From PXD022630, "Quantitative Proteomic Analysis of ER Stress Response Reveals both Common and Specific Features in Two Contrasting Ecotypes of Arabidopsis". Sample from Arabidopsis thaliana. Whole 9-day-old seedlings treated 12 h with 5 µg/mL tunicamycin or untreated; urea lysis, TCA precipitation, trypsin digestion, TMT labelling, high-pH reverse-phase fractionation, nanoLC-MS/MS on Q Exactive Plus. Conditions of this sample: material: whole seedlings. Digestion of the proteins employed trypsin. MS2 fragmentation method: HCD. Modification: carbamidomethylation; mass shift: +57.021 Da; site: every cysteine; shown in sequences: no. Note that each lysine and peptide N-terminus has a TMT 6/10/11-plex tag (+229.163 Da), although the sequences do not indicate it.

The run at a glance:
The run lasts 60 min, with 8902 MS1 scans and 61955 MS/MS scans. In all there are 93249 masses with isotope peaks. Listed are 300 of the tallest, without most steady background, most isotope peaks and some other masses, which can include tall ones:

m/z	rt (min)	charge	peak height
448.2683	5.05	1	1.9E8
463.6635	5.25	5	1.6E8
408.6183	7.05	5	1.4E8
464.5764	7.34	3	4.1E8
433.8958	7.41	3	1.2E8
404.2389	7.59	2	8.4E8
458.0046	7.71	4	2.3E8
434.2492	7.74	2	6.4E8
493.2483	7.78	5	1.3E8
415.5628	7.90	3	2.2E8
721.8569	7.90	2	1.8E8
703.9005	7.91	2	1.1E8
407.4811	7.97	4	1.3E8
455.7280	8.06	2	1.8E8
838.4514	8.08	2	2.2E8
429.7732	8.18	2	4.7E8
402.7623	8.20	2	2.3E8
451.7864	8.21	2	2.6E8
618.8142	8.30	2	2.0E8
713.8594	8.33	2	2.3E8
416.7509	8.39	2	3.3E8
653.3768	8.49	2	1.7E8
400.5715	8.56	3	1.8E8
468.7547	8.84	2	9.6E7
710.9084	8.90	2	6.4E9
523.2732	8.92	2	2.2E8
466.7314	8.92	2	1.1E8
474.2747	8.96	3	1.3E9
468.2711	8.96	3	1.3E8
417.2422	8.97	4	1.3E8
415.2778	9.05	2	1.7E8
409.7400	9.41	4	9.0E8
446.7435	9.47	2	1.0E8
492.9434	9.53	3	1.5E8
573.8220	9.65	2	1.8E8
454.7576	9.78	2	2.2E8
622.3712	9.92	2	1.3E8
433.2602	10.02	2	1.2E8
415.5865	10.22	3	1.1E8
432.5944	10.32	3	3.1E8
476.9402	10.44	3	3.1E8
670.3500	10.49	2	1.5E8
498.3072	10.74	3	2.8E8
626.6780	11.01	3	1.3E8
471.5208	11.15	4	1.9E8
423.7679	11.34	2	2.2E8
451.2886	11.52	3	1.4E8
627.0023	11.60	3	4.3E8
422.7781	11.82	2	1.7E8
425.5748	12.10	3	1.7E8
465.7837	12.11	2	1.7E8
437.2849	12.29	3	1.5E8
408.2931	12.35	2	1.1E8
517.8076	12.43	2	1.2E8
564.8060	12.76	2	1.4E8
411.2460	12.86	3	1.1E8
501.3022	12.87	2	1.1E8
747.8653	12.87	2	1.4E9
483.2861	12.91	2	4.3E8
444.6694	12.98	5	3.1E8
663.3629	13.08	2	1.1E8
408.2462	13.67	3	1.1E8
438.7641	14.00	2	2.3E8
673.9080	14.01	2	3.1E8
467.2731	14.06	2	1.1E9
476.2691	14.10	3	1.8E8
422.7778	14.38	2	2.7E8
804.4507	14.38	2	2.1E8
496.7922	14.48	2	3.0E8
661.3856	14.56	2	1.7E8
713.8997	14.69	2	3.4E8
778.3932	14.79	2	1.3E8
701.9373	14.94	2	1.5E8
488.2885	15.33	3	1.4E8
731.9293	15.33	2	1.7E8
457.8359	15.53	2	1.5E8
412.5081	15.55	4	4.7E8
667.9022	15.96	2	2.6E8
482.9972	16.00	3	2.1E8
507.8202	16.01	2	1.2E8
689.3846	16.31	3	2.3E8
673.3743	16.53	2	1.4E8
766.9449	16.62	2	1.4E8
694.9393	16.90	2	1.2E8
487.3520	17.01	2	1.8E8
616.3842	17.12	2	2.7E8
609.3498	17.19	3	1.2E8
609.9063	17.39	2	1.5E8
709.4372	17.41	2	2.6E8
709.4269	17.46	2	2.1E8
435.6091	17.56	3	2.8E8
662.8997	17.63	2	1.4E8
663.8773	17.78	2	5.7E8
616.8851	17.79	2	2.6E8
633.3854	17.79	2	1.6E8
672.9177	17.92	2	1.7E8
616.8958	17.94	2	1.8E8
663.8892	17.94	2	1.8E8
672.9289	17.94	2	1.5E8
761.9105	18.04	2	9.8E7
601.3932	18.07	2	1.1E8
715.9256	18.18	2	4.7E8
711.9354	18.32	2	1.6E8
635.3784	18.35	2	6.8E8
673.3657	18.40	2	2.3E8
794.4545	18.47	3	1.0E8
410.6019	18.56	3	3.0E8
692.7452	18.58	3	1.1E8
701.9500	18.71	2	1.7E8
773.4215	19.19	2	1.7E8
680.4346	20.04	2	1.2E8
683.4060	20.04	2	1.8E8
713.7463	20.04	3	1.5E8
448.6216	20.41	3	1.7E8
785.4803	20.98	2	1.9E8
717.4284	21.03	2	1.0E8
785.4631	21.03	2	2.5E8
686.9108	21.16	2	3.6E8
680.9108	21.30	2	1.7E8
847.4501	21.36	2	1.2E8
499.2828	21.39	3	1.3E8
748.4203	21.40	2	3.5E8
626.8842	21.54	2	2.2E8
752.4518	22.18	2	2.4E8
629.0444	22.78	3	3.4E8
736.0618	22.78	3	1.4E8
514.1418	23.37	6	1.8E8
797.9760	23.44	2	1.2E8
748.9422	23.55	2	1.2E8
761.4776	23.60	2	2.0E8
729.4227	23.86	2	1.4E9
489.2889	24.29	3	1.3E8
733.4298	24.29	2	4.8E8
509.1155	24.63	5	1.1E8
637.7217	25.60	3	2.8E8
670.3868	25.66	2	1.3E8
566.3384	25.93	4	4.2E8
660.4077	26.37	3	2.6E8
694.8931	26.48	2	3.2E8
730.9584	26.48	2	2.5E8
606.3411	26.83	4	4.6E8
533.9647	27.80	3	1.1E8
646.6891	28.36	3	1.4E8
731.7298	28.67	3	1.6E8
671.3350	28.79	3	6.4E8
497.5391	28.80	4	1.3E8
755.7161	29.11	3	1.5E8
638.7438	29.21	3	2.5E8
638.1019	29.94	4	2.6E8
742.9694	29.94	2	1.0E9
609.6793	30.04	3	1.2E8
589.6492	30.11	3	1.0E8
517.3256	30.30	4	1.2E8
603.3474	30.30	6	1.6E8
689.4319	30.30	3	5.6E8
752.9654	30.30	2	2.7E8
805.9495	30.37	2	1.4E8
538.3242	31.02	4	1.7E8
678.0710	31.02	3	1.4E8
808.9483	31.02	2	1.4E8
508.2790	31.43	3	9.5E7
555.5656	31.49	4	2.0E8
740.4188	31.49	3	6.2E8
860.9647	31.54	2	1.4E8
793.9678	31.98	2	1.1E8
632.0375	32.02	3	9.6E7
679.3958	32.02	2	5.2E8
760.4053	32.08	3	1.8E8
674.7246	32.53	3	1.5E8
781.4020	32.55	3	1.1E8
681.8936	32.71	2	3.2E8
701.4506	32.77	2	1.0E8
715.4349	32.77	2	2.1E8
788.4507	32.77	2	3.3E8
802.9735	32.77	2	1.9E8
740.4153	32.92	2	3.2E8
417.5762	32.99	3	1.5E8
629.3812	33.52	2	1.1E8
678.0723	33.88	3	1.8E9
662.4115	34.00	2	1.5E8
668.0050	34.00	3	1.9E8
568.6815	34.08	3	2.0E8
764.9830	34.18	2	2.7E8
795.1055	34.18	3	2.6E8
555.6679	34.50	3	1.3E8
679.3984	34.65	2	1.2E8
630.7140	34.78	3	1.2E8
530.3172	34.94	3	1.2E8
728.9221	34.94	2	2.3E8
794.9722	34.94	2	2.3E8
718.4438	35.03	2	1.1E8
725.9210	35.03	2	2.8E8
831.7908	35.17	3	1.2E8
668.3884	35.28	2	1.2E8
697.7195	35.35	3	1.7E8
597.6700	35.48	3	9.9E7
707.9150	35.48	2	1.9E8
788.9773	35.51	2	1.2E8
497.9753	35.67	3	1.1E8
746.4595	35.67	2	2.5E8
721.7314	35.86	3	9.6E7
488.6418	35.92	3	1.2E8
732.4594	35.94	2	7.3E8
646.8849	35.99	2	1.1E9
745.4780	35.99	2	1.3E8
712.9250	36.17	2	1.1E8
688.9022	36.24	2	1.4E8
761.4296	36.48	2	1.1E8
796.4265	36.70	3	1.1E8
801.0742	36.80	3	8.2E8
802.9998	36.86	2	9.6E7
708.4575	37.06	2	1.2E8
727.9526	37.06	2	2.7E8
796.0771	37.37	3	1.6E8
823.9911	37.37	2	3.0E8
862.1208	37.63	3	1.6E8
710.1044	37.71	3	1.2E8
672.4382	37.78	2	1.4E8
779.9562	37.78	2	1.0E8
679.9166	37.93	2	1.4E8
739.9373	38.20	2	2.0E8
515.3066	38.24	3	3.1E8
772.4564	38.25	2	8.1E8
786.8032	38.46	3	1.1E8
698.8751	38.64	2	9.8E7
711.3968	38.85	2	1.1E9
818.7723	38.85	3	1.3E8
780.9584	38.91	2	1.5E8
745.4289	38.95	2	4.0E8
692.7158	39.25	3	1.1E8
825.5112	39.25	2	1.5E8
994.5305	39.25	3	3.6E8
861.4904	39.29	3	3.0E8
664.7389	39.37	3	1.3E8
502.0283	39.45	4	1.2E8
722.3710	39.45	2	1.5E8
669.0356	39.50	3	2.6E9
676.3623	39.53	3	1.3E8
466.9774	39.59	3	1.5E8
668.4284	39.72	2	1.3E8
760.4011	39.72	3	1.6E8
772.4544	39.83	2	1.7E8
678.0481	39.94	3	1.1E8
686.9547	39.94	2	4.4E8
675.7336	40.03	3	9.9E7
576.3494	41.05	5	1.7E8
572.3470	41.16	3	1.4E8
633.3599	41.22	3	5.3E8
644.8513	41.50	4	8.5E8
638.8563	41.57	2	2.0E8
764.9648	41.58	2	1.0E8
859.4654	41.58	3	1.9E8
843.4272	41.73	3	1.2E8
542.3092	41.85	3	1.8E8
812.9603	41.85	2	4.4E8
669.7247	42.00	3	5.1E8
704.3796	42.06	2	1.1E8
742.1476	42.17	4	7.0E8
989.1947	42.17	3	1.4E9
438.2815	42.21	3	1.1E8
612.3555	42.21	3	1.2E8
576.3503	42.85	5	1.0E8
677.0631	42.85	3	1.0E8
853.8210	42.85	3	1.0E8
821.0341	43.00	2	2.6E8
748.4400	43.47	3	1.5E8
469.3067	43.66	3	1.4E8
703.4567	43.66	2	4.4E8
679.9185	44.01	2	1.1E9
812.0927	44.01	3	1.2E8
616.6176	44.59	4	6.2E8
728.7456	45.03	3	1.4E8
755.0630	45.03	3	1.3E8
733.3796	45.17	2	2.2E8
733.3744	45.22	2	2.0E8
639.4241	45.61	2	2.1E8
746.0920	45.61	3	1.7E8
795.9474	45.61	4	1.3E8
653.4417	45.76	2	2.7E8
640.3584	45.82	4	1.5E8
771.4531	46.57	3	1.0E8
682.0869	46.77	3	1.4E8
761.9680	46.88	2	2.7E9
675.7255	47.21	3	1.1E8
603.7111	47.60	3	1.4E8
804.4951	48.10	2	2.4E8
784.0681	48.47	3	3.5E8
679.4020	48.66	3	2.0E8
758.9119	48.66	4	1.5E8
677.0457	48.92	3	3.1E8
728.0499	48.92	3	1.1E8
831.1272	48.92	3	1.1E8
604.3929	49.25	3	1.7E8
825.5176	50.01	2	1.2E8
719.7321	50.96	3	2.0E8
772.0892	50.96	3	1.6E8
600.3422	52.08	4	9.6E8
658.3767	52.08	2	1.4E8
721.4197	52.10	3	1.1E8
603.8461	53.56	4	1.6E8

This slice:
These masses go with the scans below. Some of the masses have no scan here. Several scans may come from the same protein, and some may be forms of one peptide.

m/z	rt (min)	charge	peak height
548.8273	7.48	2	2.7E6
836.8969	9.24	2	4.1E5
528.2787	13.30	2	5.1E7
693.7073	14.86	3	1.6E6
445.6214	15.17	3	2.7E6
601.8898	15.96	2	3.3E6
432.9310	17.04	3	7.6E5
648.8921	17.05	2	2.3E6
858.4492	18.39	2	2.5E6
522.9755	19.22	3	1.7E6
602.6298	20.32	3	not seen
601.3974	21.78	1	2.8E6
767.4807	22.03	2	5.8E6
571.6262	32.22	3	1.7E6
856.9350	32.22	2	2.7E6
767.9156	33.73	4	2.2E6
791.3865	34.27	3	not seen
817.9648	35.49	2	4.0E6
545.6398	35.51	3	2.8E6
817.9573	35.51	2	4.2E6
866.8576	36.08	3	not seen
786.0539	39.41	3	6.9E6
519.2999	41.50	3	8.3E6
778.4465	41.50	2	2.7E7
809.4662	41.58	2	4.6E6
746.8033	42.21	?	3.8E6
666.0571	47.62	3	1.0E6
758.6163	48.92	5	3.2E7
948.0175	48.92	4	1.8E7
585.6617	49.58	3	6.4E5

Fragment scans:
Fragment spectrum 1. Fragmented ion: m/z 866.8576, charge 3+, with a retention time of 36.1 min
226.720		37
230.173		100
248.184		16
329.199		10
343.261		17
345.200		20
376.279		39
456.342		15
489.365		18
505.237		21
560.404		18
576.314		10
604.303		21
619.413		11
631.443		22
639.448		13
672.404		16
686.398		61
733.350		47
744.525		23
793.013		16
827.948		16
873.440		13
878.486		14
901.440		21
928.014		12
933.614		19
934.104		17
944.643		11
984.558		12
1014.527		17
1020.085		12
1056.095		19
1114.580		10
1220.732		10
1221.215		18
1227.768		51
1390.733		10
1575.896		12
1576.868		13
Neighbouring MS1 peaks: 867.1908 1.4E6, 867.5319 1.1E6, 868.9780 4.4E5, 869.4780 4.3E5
Proposed peptides:
* DCVEPAIKPGETVLAAIK, 99%
Annotated peaks: 230.173 is whole tag, 345.200 is b1, 376.279 is y1, 489.365 is y2, 505.237 is b2, 560.404 is y3, 576.314 is a3, 604.303 is b3, 631.443 is y4, 639.448 is internal PAIK, 686.398 is b8++, 733.350 is b4, 744.525 is y5, 793.013 is y11++, 827.948 is b11++, 873.440 is a6, 878.486 is b12++, 901.440 is b6, 928.014 is b13++, 933.614 is y14++, 934.104 is y14++ M+1, 944.643 is y7, 984.558 is b14++, 1014.527 is b7, 1020.085 is b15++, 1227.768 is y10

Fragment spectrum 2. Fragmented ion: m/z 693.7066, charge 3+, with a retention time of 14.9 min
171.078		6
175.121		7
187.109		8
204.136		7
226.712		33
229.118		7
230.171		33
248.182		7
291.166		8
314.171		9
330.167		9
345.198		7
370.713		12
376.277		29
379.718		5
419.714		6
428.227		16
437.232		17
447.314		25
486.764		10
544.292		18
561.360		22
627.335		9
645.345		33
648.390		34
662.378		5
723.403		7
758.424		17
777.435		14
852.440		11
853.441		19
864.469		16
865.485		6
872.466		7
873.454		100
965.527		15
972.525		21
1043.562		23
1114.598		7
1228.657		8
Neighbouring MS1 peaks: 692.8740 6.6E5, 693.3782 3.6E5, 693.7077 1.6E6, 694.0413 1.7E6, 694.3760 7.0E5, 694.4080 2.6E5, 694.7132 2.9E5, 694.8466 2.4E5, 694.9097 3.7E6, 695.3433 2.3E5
Proposed peptides:
* EGQTIDVAATSESNAK, 90%
Annotated peaks: 229.118 is internal ID, 230.171 is whole tag, 330.167 is internal TID, 376.277 is y1, 447.314 is y2, 544.292 is b3, 561.360 is y3, 627.335 is b4-H2O, 645.345 is b4, 648.390 is y4, 758.424 is b5, 777.435 is y5, 852.440 is y15-NH3++, 864.469 is y6, 865.485 is y6 M+1, 873.454 is b6, 972.525 is b7, 1043.562 is b8, 1114.598 is b9

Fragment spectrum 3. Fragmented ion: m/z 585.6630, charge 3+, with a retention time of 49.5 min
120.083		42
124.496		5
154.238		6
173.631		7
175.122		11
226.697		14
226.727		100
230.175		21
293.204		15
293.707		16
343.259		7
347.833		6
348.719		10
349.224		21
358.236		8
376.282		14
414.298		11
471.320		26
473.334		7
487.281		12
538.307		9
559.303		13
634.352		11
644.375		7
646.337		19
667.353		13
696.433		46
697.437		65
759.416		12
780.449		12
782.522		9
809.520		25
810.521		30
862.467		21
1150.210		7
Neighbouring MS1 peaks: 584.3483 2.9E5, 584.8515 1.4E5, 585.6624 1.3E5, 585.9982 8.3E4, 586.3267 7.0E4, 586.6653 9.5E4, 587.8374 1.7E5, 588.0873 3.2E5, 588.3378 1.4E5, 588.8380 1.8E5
Proposed peptides:
* QEFIDIIETVYR, 95%
Annotated peaks: 120.083 is Imm-F, 175.122 is y1, 230.175 is whole tag, 358.236 is b1, 487.281 is b2, 538.307 is y4, 634.352 is b3, 667.353 is y5, 862.467 is b5

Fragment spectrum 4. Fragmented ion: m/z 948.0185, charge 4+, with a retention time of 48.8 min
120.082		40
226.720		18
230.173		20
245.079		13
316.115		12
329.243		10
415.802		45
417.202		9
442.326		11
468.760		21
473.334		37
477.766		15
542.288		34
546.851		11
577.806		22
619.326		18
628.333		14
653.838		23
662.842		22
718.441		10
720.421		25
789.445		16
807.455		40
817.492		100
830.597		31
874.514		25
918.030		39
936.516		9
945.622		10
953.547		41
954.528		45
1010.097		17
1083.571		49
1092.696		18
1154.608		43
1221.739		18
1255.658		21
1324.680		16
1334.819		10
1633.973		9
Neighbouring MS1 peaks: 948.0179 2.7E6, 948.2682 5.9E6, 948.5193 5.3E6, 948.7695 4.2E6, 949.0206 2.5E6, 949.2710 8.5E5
Proposed peptides:
* VLYDSFEATSLDEALASNPTTLEFDKPK, 99%
Annotated peaks: 120.082 is Imm-F, 230.173 is whole tag, 245.079 is internal DE, 316.115 is internal DEA, 329.243 is b1, 415.802 is y3++, 417.202 is internal TSLD, 442.326 is b2, 473.334 is y2, 542.288 is internal PTTLE, 546.851 is y5++, 718.441 is y8++, 720.421 is b4, 789.445 is b5-H2O, 807.455 is b5, 817.492 is y10++, 830.597 is y3, 874.514 is y11++, 918.030 is y12++, 936.516 is b6-H2O, 945.622 is y4, 953.547 is y13++, 954.528 is b6, 1010.097 is y14++, 1083.571 is b7, 1092.696 is y5, 1154.608 is b8, 1221.739 is y6, 1255.658 is b9, 1324.680 is b10-H2O, 1334.819 is y7, 1633.973 is y10

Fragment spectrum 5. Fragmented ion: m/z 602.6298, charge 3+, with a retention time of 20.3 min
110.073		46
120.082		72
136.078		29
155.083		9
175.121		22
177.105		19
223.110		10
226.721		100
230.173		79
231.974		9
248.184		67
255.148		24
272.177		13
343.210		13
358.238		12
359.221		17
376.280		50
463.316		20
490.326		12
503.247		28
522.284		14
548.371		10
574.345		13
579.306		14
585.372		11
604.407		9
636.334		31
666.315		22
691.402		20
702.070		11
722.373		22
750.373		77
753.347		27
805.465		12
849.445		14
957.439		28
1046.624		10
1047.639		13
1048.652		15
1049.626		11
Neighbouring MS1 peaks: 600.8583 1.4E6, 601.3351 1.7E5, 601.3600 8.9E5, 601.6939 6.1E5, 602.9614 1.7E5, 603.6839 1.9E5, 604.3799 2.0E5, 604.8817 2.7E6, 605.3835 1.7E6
Proposed peptides:
* EYGGNVGFSYCAPR, 99%
Annotated peaks: 120.082 is Imm-F, 136.078 is Imm-Y, 175.121 is y1, 230.173 is whole tag, 255.148 is y2-NH3, 272.177 is y2, 343.210 is y3, 359.221 is b1, 503.247 is y4, 522.284 is b2, 579.306 is b3, 636.334 is b4, 666.315 is y5, 722.373 is a5, 750.373 is b5, 753.347 is y6, 849.445 is b6, 957.439 is y8

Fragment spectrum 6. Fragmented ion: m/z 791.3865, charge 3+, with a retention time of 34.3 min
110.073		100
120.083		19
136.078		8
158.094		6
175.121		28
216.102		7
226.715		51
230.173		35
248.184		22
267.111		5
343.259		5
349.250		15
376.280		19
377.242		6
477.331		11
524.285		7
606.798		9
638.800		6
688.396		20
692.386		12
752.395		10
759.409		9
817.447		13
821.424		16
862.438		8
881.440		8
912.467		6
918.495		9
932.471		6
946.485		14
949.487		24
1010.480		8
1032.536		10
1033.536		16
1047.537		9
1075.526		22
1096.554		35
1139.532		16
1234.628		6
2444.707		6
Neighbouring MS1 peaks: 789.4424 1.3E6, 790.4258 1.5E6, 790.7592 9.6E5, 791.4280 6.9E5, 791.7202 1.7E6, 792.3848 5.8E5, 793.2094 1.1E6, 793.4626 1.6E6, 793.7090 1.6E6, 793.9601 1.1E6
Proposed peptides:
* FM[Oxidation]LDEEEHFQEQLFER, 99%
Annotated peaks: 110.073 is Imm-H, 120.083 is Imm-F, 158.094 is y1-NH3, 175.121 is y1, 230.173 is whole tag, 267.111 is internal EH, 349.250 is a1, 377.242 is b1, 524.285 is b2, 638.800 is b8++, 688.396 is b4-CH4SO, 692.386 is y5, 752.395 is b4, 817.447 is b5-CH4SO, 821.424 is y6, 881.440 is b5, 932.471 is y7-NH3, 946.485 is b6-CH4SO, 949.487 is y7, 1010.480 is b6, 1075.526 is b7-CH4SO, 1096.554 is y8, 1139.532 is b7

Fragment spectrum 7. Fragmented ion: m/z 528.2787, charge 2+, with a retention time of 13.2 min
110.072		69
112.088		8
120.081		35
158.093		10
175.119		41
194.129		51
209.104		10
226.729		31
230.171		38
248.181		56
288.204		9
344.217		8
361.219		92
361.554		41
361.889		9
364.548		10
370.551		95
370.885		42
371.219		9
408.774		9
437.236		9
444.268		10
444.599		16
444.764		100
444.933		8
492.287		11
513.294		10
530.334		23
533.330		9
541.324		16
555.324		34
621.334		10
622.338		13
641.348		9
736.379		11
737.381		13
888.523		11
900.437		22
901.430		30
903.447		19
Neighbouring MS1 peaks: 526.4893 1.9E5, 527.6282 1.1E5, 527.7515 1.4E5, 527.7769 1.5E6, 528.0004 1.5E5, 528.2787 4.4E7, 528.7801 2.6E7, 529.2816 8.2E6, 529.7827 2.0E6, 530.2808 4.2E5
Proposed peptides: not identified

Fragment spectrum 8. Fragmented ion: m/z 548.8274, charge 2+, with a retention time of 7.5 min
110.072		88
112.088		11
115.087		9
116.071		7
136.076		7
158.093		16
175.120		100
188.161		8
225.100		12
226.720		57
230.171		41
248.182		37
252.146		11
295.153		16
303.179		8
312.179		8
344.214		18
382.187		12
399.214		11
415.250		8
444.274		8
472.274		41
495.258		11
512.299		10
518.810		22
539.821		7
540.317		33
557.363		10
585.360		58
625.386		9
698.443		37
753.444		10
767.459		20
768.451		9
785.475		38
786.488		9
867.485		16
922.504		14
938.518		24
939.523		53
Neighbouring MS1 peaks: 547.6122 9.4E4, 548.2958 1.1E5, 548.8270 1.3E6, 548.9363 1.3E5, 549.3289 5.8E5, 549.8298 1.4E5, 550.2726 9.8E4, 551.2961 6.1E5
Proposed peptides:
* NQLLSHR, 99%
Annotated peaks: 110.072 is Imm-H, 112.088 is Imm-R-NH3, 158.093 is y1-NH3, 175.120 is y1, 225.100 is internal SH, 230.171 is whole tag, 295.153 is y2-NH3, 312.179 is y2, 344.214 is b1, 382.187 is y3-NH3, 399.214 is y3, 444.274 is a2, 472.274 is b2, 512.299 is y4, 539.821 is p-H2O++, 540.317 is p-NH3++, 557.363 is a3, 585.360 is b3, 625.386 is y5, 698.443 is b4, 753.444 is y6, 767.459 is b5-H2O, 768.451 is b5-NH3, 785.475 is b5, 786.488 is b5 M+1

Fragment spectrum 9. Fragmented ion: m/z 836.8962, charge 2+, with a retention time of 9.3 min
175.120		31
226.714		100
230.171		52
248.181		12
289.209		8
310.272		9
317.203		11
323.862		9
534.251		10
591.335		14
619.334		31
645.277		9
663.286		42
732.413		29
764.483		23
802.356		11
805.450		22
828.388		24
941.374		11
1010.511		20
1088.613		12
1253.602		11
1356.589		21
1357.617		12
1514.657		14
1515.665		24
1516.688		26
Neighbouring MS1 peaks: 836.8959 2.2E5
Proposed peptides:
* SSSQIYDENMNR, 90%
Annotated peaks: 175.120 is y1, 230.171 is whole tag, 289.209 is a1, 317.203 is b1, 534.251 is y4, 591.335 is a4, 619.334 is b4, 645.277 is y5-H2O, 663.286 is y5, 732.413 is b5, 828.388 is p-NH3++, 941.374 is y7, 1010.511 is b7, 1253.602 is b9, 1356.589 is y11

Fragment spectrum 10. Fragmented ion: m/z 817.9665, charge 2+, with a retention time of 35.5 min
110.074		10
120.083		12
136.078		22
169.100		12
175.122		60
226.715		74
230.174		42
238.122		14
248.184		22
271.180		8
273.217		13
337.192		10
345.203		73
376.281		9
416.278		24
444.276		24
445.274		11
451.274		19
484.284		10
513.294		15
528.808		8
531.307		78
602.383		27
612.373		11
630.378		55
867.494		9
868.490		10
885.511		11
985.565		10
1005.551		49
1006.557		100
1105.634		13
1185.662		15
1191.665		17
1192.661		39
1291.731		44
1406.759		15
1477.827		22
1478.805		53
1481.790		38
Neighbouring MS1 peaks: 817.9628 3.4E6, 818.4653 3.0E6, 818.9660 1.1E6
Proposed peptides:
* DVSVPASVAEYLR, 99%
Annotated peaks: 136.078 is Imm-Y, 169.100 is internal PA, 175.122 is y1, 230.174 is whole tag, 271.180 is y2-NH3, 345.203 is b1, 416.278 is a2, 444.276 is b2, 445.274 is b2 M+1, 451.274 is y3, 513.294 is b3-H2O, 531.307 is b3, 602.383 is a4, 612.373 is b4-H2O, 630.378 is b4, 867.494 is b7-H2O, 868.490 is b7-H2O M+1, 885.511 is b7, 1005.551 is y9, 1191.665 is y11

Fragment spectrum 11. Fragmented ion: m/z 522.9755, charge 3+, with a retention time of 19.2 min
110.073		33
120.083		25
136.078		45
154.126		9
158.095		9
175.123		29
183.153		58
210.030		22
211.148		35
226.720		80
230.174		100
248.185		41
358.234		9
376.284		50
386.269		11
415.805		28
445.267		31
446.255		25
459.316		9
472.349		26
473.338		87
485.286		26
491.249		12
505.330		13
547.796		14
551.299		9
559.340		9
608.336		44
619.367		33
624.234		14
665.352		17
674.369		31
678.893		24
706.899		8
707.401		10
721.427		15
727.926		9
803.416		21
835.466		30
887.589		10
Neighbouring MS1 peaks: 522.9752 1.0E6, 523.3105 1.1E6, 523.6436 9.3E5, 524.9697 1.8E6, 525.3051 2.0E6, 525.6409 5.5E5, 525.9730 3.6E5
Proposed peptides:
* QSYININEK, 99%
Annotated peaks: 136.078 is Imm-Y, 230.174 is whole tag, 358.234 is b1, 376.284 is y1, 445.267 is b2, 505.330 is y2, 608.336 is b3, 619.367 is y3, 721.427 is b4, 835.466 is b5

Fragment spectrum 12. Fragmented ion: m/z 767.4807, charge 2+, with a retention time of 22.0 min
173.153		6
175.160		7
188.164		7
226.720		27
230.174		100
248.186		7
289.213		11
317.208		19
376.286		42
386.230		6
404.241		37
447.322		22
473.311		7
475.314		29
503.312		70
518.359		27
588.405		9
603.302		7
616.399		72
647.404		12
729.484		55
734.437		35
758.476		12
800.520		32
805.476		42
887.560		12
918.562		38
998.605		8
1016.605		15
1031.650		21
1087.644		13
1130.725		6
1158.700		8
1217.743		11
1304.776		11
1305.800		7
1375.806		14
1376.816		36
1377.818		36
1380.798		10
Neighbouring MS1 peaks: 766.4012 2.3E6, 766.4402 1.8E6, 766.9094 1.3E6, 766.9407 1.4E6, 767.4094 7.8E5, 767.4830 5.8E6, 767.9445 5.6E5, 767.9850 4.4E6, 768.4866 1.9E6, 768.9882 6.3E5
Proposed peptides:
* SSVILASEAAK, 99%
Annotated peaks: 230.174 is whole tag, 289.213 is a1, 317.208 is b1, 376.286 is y1, 386.230 is b2-H2O, 404.241 is b2, 447.322 is y2, 475.314 is a3, 503.312 is b3, 518.359 is y3, 588.405 is a4, 616.399 is b4, 647.404 is y4, 729.484 is b5, 734.437 is y5, 758.476 is p-H2O++, 800.520 is b6, 805.476 is y6, 887.560 is b7, 918.562 is y7, 1016.605 is b8, 1031.650 is y8, 1087.644 is b9, 1130.725 is y9, 1217.743 is y10

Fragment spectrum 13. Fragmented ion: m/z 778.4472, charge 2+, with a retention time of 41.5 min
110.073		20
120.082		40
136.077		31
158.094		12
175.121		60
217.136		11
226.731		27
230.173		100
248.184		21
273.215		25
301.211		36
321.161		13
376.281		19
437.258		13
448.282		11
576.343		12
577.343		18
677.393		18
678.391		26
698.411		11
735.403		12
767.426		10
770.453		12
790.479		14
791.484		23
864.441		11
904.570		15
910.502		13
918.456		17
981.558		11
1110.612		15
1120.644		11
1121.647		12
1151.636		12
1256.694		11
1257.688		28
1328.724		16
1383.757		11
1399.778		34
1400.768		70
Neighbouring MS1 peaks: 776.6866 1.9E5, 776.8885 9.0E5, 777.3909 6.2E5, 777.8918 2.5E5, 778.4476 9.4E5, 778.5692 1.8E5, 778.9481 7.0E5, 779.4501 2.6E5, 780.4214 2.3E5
Proposed peptides:
* AFQTILSEVYR, 99%
Annotated peaks: 120.082 is Imm-F, 136.077 is Imm-Y, 158.094 is y1-NH3, 175.121 is y1, 230.173 is whole tag, 273.215 is a1, 301.211 is b1, 321.161 is y2-NH3, 437.258 is y3, 448.282 is b2, 576.343 is b3, 677.393 is b4, 790.479 is b5

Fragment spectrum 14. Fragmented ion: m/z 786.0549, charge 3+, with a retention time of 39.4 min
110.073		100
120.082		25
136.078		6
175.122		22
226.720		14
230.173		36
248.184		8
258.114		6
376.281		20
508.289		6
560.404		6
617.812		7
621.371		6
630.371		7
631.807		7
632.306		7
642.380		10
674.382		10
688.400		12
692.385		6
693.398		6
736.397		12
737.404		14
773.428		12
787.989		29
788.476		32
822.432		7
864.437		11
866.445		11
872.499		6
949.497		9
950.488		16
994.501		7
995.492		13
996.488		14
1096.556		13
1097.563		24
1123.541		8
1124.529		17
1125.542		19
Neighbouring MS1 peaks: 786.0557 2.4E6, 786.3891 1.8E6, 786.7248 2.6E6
Relative to scan 6, the neutral mass is about 15.99 Da lighter. Recurring here: that scan's y1, y5, y7 and y8. Shifted by that mass: scan 6's b2 to 508.289, b4 to 736.397, b6 to 994.501, b7 to 1123.541.
Proposed peptides:
* FMLDEEEHFQEQLFER, 99%
Annotated peaks: 110.073 is Imm-H, 120.082 is Imm-F, 175.122 is y1, 230.173 is whole tag, 508.289 is b2, 621.371 is b3, 674.382 is y5-H2O, 692.385 is y5, 736.397 is b4, 949.497 is y7, 994.501 is b6, 1096.556 is y8, 1123.541 is b7

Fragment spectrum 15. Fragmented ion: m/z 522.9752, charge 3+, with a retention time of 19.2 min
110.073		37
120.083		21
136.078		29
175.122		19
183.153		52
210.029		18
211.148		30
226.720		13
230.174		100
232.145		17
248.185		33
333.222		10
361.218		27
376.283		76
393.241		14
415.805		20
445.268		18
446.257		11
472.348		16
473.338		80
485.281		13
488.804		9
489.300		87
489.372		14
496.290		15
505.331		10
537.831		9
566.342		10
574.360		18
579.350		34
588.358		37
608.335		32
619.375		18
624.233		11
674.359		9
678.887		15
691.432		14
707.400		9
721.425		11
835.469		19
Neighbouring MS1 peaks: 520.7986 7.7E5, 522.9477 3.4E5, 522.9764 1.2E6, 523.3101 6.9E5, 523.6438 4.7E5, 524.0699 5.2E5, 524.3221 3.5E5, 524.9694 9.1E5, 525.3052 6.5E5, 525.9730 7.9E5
Same precursor as scan 11 and at about the same time. The peaks in common include scan 11's b2, b3, b4, b5, y1, y2 and y3.
Proposed peptides:
* QSYININEK, 99%
Annotated peaks: 136.078 is Imm-Y, 230.174 is whole tag, 376.283 is y1, 445.268 is b2, 505.331 is y2, 608.335 is b3, 619.375 is y3, 721.425 is b4, 835.469 is b5

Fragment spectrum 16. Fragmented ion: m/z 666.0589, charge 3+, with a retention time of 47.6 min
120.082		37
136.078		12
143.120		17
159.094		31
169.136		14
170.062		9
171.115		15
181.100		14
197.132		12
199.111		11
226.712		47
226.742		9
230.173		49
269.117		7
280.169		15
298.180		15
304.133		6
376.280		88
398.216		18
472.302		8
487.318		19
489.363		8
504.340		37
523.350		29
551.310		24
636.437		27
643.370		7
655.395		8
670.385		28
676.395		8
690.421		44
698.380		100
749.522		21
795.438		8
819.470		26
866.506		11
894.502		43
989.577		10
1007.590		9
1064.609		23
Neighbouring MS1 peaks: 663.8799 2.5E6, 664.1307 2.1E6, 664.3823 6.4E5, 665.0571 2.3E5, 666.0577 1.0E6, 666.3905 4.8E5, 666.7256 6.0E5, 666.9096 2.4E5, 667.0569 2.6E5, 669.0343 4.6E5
Proposed peptides:
* YTGFPVLGIEWQK, 99%
Annotated peaks: 120.082 is Imm-F, 136.078 is Imm-Y, 143.120 is internal LG-CO, 159.094 is Imm-W, 169.136 is internal PV-CO, 171.115 is internal LG, 197.132 is internal PV, 230.173 is whole tag, 376.280 is y1, 487.318 is y2-NH3, 504.340 is y2, 551.310 is b3, 670.385 is a4, 690.421 is y3, 698.380 is b4, 795.438 is b5, 819.470 is y4, 866.506 is a6, 894.502 is b6, 989.577 is y6, 1007.590 is b7, 1064.609 is b8

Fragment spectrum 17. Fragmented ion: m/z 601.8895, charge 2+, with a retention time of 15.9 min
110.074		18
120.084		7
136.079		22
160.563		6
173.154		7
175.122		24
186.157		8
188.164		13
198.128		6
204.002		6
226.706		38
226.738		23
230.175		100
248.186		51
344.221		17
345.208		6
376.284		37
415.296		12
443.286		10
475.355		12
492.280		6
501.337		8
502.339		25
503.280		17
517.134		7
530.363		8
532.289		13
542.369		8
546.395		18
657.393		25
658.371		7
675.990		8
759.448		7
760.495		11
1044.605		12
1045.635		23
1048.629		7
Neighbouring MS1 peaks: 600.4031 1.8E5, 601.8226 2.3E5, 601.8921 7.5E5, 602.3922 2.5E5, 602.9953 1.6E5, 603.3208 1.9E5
Proposed peptides:
* NVVDAVK, 95%
Annotated peaks: 230.175 is whole tag, 344.221 is b1, 376.284 is y1, 415.296 is a2, 475.355 is y2, 546.395 is y3, 657.393 is b4, 760.495 is y5

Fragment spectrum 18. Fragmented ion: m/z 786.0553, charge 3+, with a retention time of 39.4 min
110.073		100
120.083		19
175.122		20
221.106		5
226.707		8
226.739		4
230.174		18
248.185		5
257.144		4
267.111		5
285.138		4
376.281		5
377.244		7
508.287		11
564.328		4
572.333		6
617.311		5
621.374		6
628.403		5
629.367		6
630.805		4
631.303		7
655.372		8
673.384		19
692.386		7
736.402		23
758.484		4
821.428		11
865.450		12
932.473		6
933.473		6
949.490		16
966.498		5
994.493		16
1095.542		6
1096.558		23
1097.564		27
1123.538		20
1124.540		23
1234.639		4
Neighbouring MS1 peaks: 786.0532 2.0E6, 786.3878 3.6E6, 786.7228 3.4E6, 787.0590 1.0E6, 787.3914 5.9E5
The same precursor as scan 14 and at about the same time. Recurring here: scan 14's b3, b4, b6, b7, y1, y5, y7 and y8.
Proposed peptides:
* FMLDEEEHFQEQLFER, 99%
Annotated peaks: 110.073 is Imm-H, 120.083 is Imm-F, 175.122 is y1, 230.174 is whole tag, 257.144 is internal HF-CO, 267.111 is internal EH, 285.138 is internal HF, 377.244 is b1, 508.287 is b2, 564.328 is y4, 617.311 is y9++, 621.374 is b3, 630.805 is b8++, 692.386 is y5, 736.402 is b4, 821.428 is y6, 865.450 is b5, 949.490 is y7, 966.498 is a6, 994.493 is b6, 1095.542 is a7, 1096.558 is y8, 1097.564 is y8 M+1, 1123.538 is b7, 1124.540 is b7 M+1

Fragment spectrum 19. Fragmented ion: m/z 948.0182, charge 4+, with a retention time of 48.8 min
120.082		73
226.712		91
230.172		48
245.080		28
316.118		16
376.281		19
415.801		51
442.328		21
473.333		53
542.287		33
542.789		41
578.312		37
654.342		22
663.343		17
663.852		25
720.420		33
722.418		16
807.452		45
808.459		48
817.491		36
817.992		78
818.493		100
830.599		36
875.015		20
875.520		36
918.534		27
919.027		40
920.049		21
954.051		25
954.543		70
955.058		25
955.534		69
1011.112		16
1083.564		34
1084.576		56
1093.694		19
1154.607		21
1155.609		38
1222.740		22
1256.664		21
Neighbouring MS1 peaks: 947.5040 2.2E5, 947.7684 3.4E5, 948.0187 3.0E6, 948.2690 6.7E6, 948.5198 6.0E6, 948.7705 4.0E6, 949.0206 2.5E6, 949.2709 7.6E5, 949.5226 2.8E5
Same precursor as scan 4 and at about the same time. Recurring here: that scan's b4, b5, b7, b8, y2, y3, y3++ and y10++.
Proposed peptides:
* VLYDSFEATSLDEALASNPTTLEFDKPK, 90%
Annotated peaks: 120.082 is Imm-F, 230.172 is whole tag, 316.118 is internal DEA, 376.281 is y1, 415.801 is y3++, 442.328 is b2, 473.333 is y2, 542.287 is internal PTTLE, 720.420 is b4, 807.452 is b5, 817.491 is y10++, 830.599 is y3, 1083.564 is b7, 1154.607 is b8

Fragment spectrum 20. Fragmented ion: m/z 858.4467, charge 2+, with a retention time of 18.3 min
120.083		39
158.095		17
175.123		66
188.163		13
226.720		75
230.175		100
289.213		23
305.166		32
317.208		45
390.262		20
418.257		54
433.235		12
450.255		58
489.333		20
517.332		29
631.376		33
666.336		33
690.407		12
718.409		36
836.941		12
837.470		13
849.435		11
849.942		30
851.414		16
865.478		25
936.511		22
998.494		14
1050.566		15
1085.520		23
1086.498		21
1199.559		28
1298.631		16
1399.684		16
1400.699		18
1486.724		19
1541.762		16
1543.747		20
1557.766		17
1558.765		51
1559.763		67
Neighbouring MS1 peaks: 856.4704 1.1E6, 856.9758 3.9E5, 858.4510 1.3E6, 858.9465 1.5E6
Proposed peptides:
* STVNSFANSEGAFR, 99%
Annotated peaks: 120.083 is Imm-F, 158.095 is y1-NH3, 175.123 is y1, 230.175 is whole tag, 289.213 is a1, 305.166 is y2-NH3, 317.208 is b1, 390.262 is a2, 418.257 is b2, 433.235 is y4-NH3, 450.255 is y4, 489.333 is a3, 517.332 is b3, 631.376 is b4, 666.336 is y6, 690.407 is a5, 718.409 is b5, 849.435 is p-H2O++, 849.942 is p-NH3++, 851.414 is y8, 865.478 is b6, 936.511 is b7, 998.494 is y9, 1050.566 is b8, 1085.520 is y10, 1199.559 is y11, 1298.631 is y12, 1399.684 is y13, 1400.699 is y13 M+1, 1541.762 is b13

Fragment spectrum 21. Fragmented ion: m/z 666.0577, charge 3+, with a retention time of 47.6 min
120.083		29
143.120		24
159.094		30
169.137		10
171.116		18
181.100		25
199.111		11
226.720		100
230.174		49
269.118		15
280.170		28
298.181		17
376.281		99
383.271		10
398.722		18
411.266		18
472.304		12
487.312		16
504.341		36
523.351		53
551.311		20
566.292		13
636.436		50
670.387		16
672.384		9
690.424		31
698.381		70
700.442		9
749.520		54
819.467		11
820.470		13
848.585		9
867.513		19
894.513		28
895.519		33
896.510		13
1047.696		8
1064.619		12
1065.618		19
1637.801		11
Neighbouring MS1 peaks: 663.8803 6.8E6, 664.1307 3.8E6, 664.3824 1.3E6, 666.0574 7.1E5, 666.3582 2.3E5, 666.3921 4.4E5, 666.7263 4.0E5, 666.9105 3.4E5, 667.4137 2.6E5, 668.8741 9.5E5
Same precursor as scan 16 and at about the same time. Shared peaks include scan 16's b3, b4, b6, b8, y1, y2, y3 and y4.
Proposed peptides:
* YTGFPVLGIEWQK, 99%
Annotated peaks: 120.083 is Imm-F, 159.094 is Imm-W, 230.174 is whole tag, 376.281 is y1, 383.271 is internal VLGI, 487.312 is y2-NH3, 504.341 is y2, 551.311 is b3, 670.387 is a4, 690.424 is y3, 698.381 is b4, 819.467 is y4, 894.513 is b6, 1064.619 is b8

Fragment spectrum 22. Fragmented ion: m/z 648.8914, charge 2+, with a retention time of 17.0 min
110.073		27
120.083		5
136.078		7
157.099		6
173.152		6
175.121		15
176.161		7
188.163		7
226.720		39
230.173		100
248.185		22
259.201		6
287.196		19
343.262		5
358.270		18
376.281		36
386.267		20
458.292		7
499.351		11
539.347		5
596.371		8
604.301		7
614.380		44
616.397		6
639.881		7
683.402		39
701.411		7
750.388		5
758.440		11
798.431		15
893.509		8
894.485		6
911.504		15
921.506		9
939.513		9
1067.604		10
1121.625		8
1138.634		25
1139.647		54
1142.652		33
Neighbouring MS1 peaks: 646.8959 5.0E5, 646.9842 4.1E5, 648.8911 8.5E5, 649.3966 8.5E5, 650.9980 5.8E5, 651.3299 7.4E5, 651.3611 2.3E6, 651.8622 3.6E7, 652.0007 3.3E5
Proposed peptides:
* GVLDSGYK, 99%
Annotated peaks: 136.078 is Imm-Y, 230.173 is whole tag, 259.201 is a1, 287.196 is b1, 358.270 is a2, 376.281 is y1, 386.267 is b2, 499.351 is b3, 539.347 is y2, 596.371 is y3, 614.380 is b4, 639.881 is p-H2O++, 683.402 is y4, 701.411 is b5, 758.440 is b6, 798.431 is y5, 893.509 is y6-H2O, 894.485 is y6-NH3, 921.506 is b7

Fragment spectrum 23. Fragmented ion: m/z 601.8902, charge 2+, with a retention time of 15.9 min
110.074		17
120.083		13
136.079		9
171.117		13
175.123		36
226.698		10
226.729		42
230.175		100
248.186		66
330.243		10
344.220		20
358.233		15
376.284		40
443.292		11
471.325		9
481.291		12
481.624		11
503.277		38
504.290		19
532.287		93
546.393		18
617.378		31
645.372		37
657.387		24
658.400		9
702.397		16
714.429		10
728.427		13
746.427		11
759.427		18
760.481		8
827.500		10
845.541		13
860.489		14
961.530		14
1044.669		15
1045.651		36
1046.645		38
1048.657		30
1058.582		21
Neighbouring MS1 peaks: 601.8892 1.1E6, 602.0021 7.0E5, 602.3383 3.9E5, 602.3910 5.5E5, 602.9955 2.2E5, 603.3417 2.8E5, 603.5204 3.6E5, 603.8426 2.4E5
Same precursor as scan 17 and at about the same time. Shared peaks include scan 17's b1, b4, y1, y3 and y5.
Proposed peptides:
* NVVDAVK, 85%
* NVDVIGK, 5%
More than one sequence is compatible with the scan.
Annotated peaks under the best match: 230.175 is whole tag, 344.220 is b1, 376.284 is y1, 443.292 is b2, 546.393 is y3, 657.387 is b4, 658.400 is b4 M+1, 728.427 is b5, 760.481 is y5, 827.500 is b6

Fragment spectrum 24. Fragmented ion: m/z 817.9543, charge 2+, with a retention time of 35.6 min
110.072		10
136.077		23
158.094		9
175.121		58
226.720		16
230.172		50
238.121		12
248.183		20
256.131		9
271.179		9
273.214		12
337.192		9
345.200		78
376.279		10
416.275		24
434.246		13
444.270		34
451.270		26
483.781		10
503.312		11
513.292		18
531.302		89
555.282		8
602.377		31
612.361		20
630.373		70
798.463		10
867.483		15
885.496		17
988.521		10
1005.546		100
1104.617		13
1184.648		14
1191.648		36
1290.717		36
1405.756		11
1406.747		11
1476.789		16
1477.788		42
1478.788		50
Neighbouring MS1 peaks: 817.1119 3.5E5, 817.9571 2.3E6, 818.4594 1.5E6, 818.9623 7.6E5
The same precursor as scan 10 and at about the same time. Shared peaks include scan 10's b2, b3, b4, b7, y1, y3, y9 and y11.
Proposed peptides:
* DVSVPASVAEYLR, 90%
Annotated peaks: 136.077 is Imm-Y, 158.094 is y1-NH3, 175.121 is y1, 230.172 is whole tag, 238.121 is internal PAS-H2O, 256.131 is internal PAS, 271.179 is y2-NH3, 345.200 is b1, 416.275 is a2, 434.246 is y3-NH3, 444.270 is b2, 451.270 is y3, 503.312 is a3, 513.292 is b3-H2O, 531.302 is b3, 555.282 is internal PASVAE, 602.377 is a4, 612.361 is b4-H2O, 630.373 is b4, 798.463 is b6, 867.483 is b7-H2O, 885.496 is b7, 988.521 is y9-NH3, 1005.546 is y9, 1104.617 is y10, 1184.648 is b10, 1191.648 is y11, 1290.717 is y12

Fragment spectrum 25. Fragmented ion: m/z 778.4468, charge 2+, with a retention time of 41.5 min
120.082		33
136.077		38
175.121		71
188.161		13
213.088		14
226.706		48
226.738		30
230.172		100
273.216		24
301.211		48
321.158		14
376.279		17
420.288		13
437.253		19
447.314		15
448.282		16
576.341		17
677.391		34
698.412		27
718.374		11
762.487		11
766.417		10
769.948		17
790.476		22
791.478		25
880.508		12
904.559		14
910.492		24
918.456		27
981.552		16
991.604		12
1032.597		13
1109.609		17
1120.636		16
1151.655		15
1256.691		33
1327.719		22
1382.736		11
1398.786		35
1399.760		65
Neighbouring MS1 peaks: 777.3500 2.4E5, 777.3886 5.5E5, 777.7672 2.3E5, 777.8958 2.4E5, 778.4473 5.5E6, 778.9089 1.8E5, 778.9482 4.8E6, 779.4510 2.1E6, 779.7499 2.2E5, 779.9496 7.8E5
Same precursor as scan 13 and at about the same time. Recurring here: scan 13's b1, b2, b3, b4, b5, y1 and y3.
Proposed peptides:
* AFQTILSEVYR, 99%
Annotated peaks: 120.082 is Imm-F, 136.077 is Imm-Y, 175.121 is y1, 230.172 is whole tag, 273.216 is a1, 301.211 is b1, 321.158 is y2-NH3, 420.288 is a2, 437.253 is y3, 448.282 is b2, 576.341 is b3, 677.391 is b4, 762.487 is a5, 766.417 is y6, 790.476 is b5

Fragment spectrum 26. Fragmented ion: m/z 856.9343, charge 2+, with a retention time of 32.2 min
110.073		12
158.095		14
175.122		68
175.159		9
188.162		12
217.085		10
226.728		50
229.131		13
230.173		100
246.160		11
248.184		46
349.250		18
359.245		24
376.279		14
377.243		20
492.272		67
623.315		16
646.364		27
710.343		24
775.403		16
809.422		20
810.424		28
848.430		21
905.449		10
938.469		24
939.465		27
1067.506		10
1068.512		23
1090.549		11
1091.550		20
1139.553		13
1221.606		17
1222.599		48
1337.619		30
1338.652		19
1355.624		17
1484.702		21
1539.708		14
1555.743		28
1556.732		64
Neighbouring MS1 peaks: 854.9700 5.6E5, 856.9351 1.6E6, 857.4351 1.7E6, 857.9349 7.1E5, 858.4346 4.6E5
Proposed peptides:
* FDMSVEEASELAR, 99%
Annotated peaks: 158.095 is y1-NH3, 175.122 is y1, 217.085 is internal SE, 229.131 is y2-NH3, 230.173 is whole tag, 246.160 is y2, 349.250 is a1, 359.245 is y3, 377.243 is b1, 492.272 is b2, 623.315 is b3, 646.364 is y6, 710.343 is b4, 775.403 is y7, 809.422 is b5, 848.430 is p-NH3++, 938.469 is b6, 939.465 is b6 M+1, 1067.506 is b7, 1090.549 is y10, 1221.606 is y11

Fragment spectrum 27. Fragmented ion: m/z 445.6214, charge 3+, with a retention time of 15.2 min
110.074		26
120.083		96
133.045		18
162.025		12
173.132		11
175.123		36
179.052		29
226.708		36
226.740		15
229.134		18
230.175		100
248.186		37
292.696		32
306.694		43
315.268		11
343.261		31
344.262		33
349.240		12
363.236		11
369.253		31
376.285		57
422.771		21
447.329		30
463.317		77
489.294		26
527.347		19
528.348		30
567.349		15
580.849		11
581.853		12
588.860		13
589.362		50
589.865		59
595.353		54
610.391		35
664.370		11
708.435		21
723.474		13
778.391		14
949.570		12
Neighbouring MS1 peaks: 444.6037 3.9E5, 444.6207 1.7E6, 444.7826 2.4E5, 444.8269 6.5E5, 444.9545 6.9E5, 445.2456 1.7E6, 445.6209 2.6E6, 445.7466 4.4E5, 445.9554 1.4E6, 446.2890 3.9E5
Proposed peptides:
* RPELFSK, 95%
Annotated peaks: 120.083 is Imm-F, 230.175 is whole tag, 306.694 is b3++, 363.236 is b4++, 376.285 is y1, 463.317 is y2, 595.353 is b3-NH3, 610.391 is y3, 708.435 is b4-NH3, 723.474 is y4, 949.570 is y6

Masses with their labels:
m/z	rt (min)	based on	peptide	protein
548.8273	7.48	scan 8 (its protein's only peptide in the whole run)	NQLLSHR	YMF19 (rests on one peptide)
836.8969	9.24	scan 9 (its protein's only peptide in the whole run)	SSSQIYDENMNR	hypothetical protein (A0A7G2ECQ2) (rests on one peptide)
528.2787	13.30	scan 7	unknown	-
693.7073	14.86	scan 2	EGQTIDVAATSESNAK	RABA2A
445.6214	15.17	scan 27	RPELFSK	D14
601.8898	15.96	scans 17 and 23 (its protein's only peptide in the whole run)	NVVDAVK	UGD1 (rests on one peptide)
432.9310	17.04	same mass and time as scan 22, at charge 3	GVLDSGYK	PBE2 (or a close relative)
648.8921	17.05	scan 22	GVLDSGYK	PBE2 (or a close relative)
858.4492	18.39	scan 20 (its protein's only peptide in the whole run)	STVNSFANSEGAFR	PER45 (rests on one peptide)
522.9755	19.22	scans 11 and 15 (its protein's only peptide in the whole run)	QSYININEK	LFR (rests on one peptide)
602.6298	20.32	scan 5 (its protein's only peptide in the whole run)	EYGGNVGFSYCAPR	ATTI2 (rests on one peptide)
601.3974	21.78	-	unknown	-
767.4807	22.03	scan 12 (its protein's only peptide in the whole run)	SSVILASEAAK	hypothetical protein (A0A7G2F177) (rests on one peptide)
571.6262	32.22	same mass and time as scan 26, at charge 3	FDMSVEEASELAR	PBE2
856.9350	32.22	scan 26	FDMSVEEASELAR	PBE2
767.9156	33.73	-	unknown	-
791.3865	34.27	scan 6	FM[Oxidation]LDEEEHFQEQLFER	YCF54
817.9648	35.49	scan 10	DVSVPASVAEYLR	D14
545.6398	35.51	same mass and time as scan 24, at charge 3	DVSVPASVAEYLR	D14
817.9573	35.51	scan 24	DVSVPASVAEYLR	D14
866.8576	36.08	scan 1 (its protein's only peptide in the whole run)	DCVEPAIKPGETVLAAIK	Nuclear transport factor 2 domain-containing protein (A0A654EN51) (rests on one peptide)
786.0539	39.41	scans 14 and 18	FMLDEEEHFQEQLFER	YCF54
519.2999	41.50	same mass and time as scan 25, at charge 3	AFQTILSEVYR	RABA2A
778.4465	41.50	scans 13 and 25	AFQTILSEVYR	RABA2A
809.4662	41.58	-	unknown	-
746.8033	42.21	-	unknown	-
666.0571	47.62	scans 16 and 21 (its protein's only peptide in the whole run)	YTGFPVLGIEWQK	DEGP9 (rests on one peptide)
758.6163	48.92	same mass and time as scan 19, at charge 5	VLYDSFEATSLDEALASNPTTLEFDKPK	YCF54
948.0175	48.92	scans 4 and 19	VLYDSFEATSLDEALASNPTTLEFDKPK	YCF54
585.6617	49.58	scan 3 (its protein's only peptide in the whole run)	QEFIDIIETVYR	YLS8 (rests on one peptide)

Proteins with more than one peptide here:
- Scans 2, 13 and 25: 2 peptides of Ras-related protein RABA2a (RABA2A, O04486). These scans cover residues 165-175 and 195-210 of its 217 residues.
- Scans 4, 6, 14, 18 and 19: 2 peptides of Protein YCF54, chloroplastic (YCF54, Q9LVM3). These scans cover residues 85-100 and 157-184 of its 211 residues.
- Scans 10, 24 and 27: 2 peptides of Strigolactone esterase D14 (D14, Q9SQR3). These scans cover residues 110-116 and 218-230 of its 267 residues.
- Scans 22 and 26: 2 peptides of Proteasome subunit beta type-5-B (PBE2, Q9LIP2). These scans cover residues 194-214 of its 273 residues. 1 of the peptides could also come from a close relative.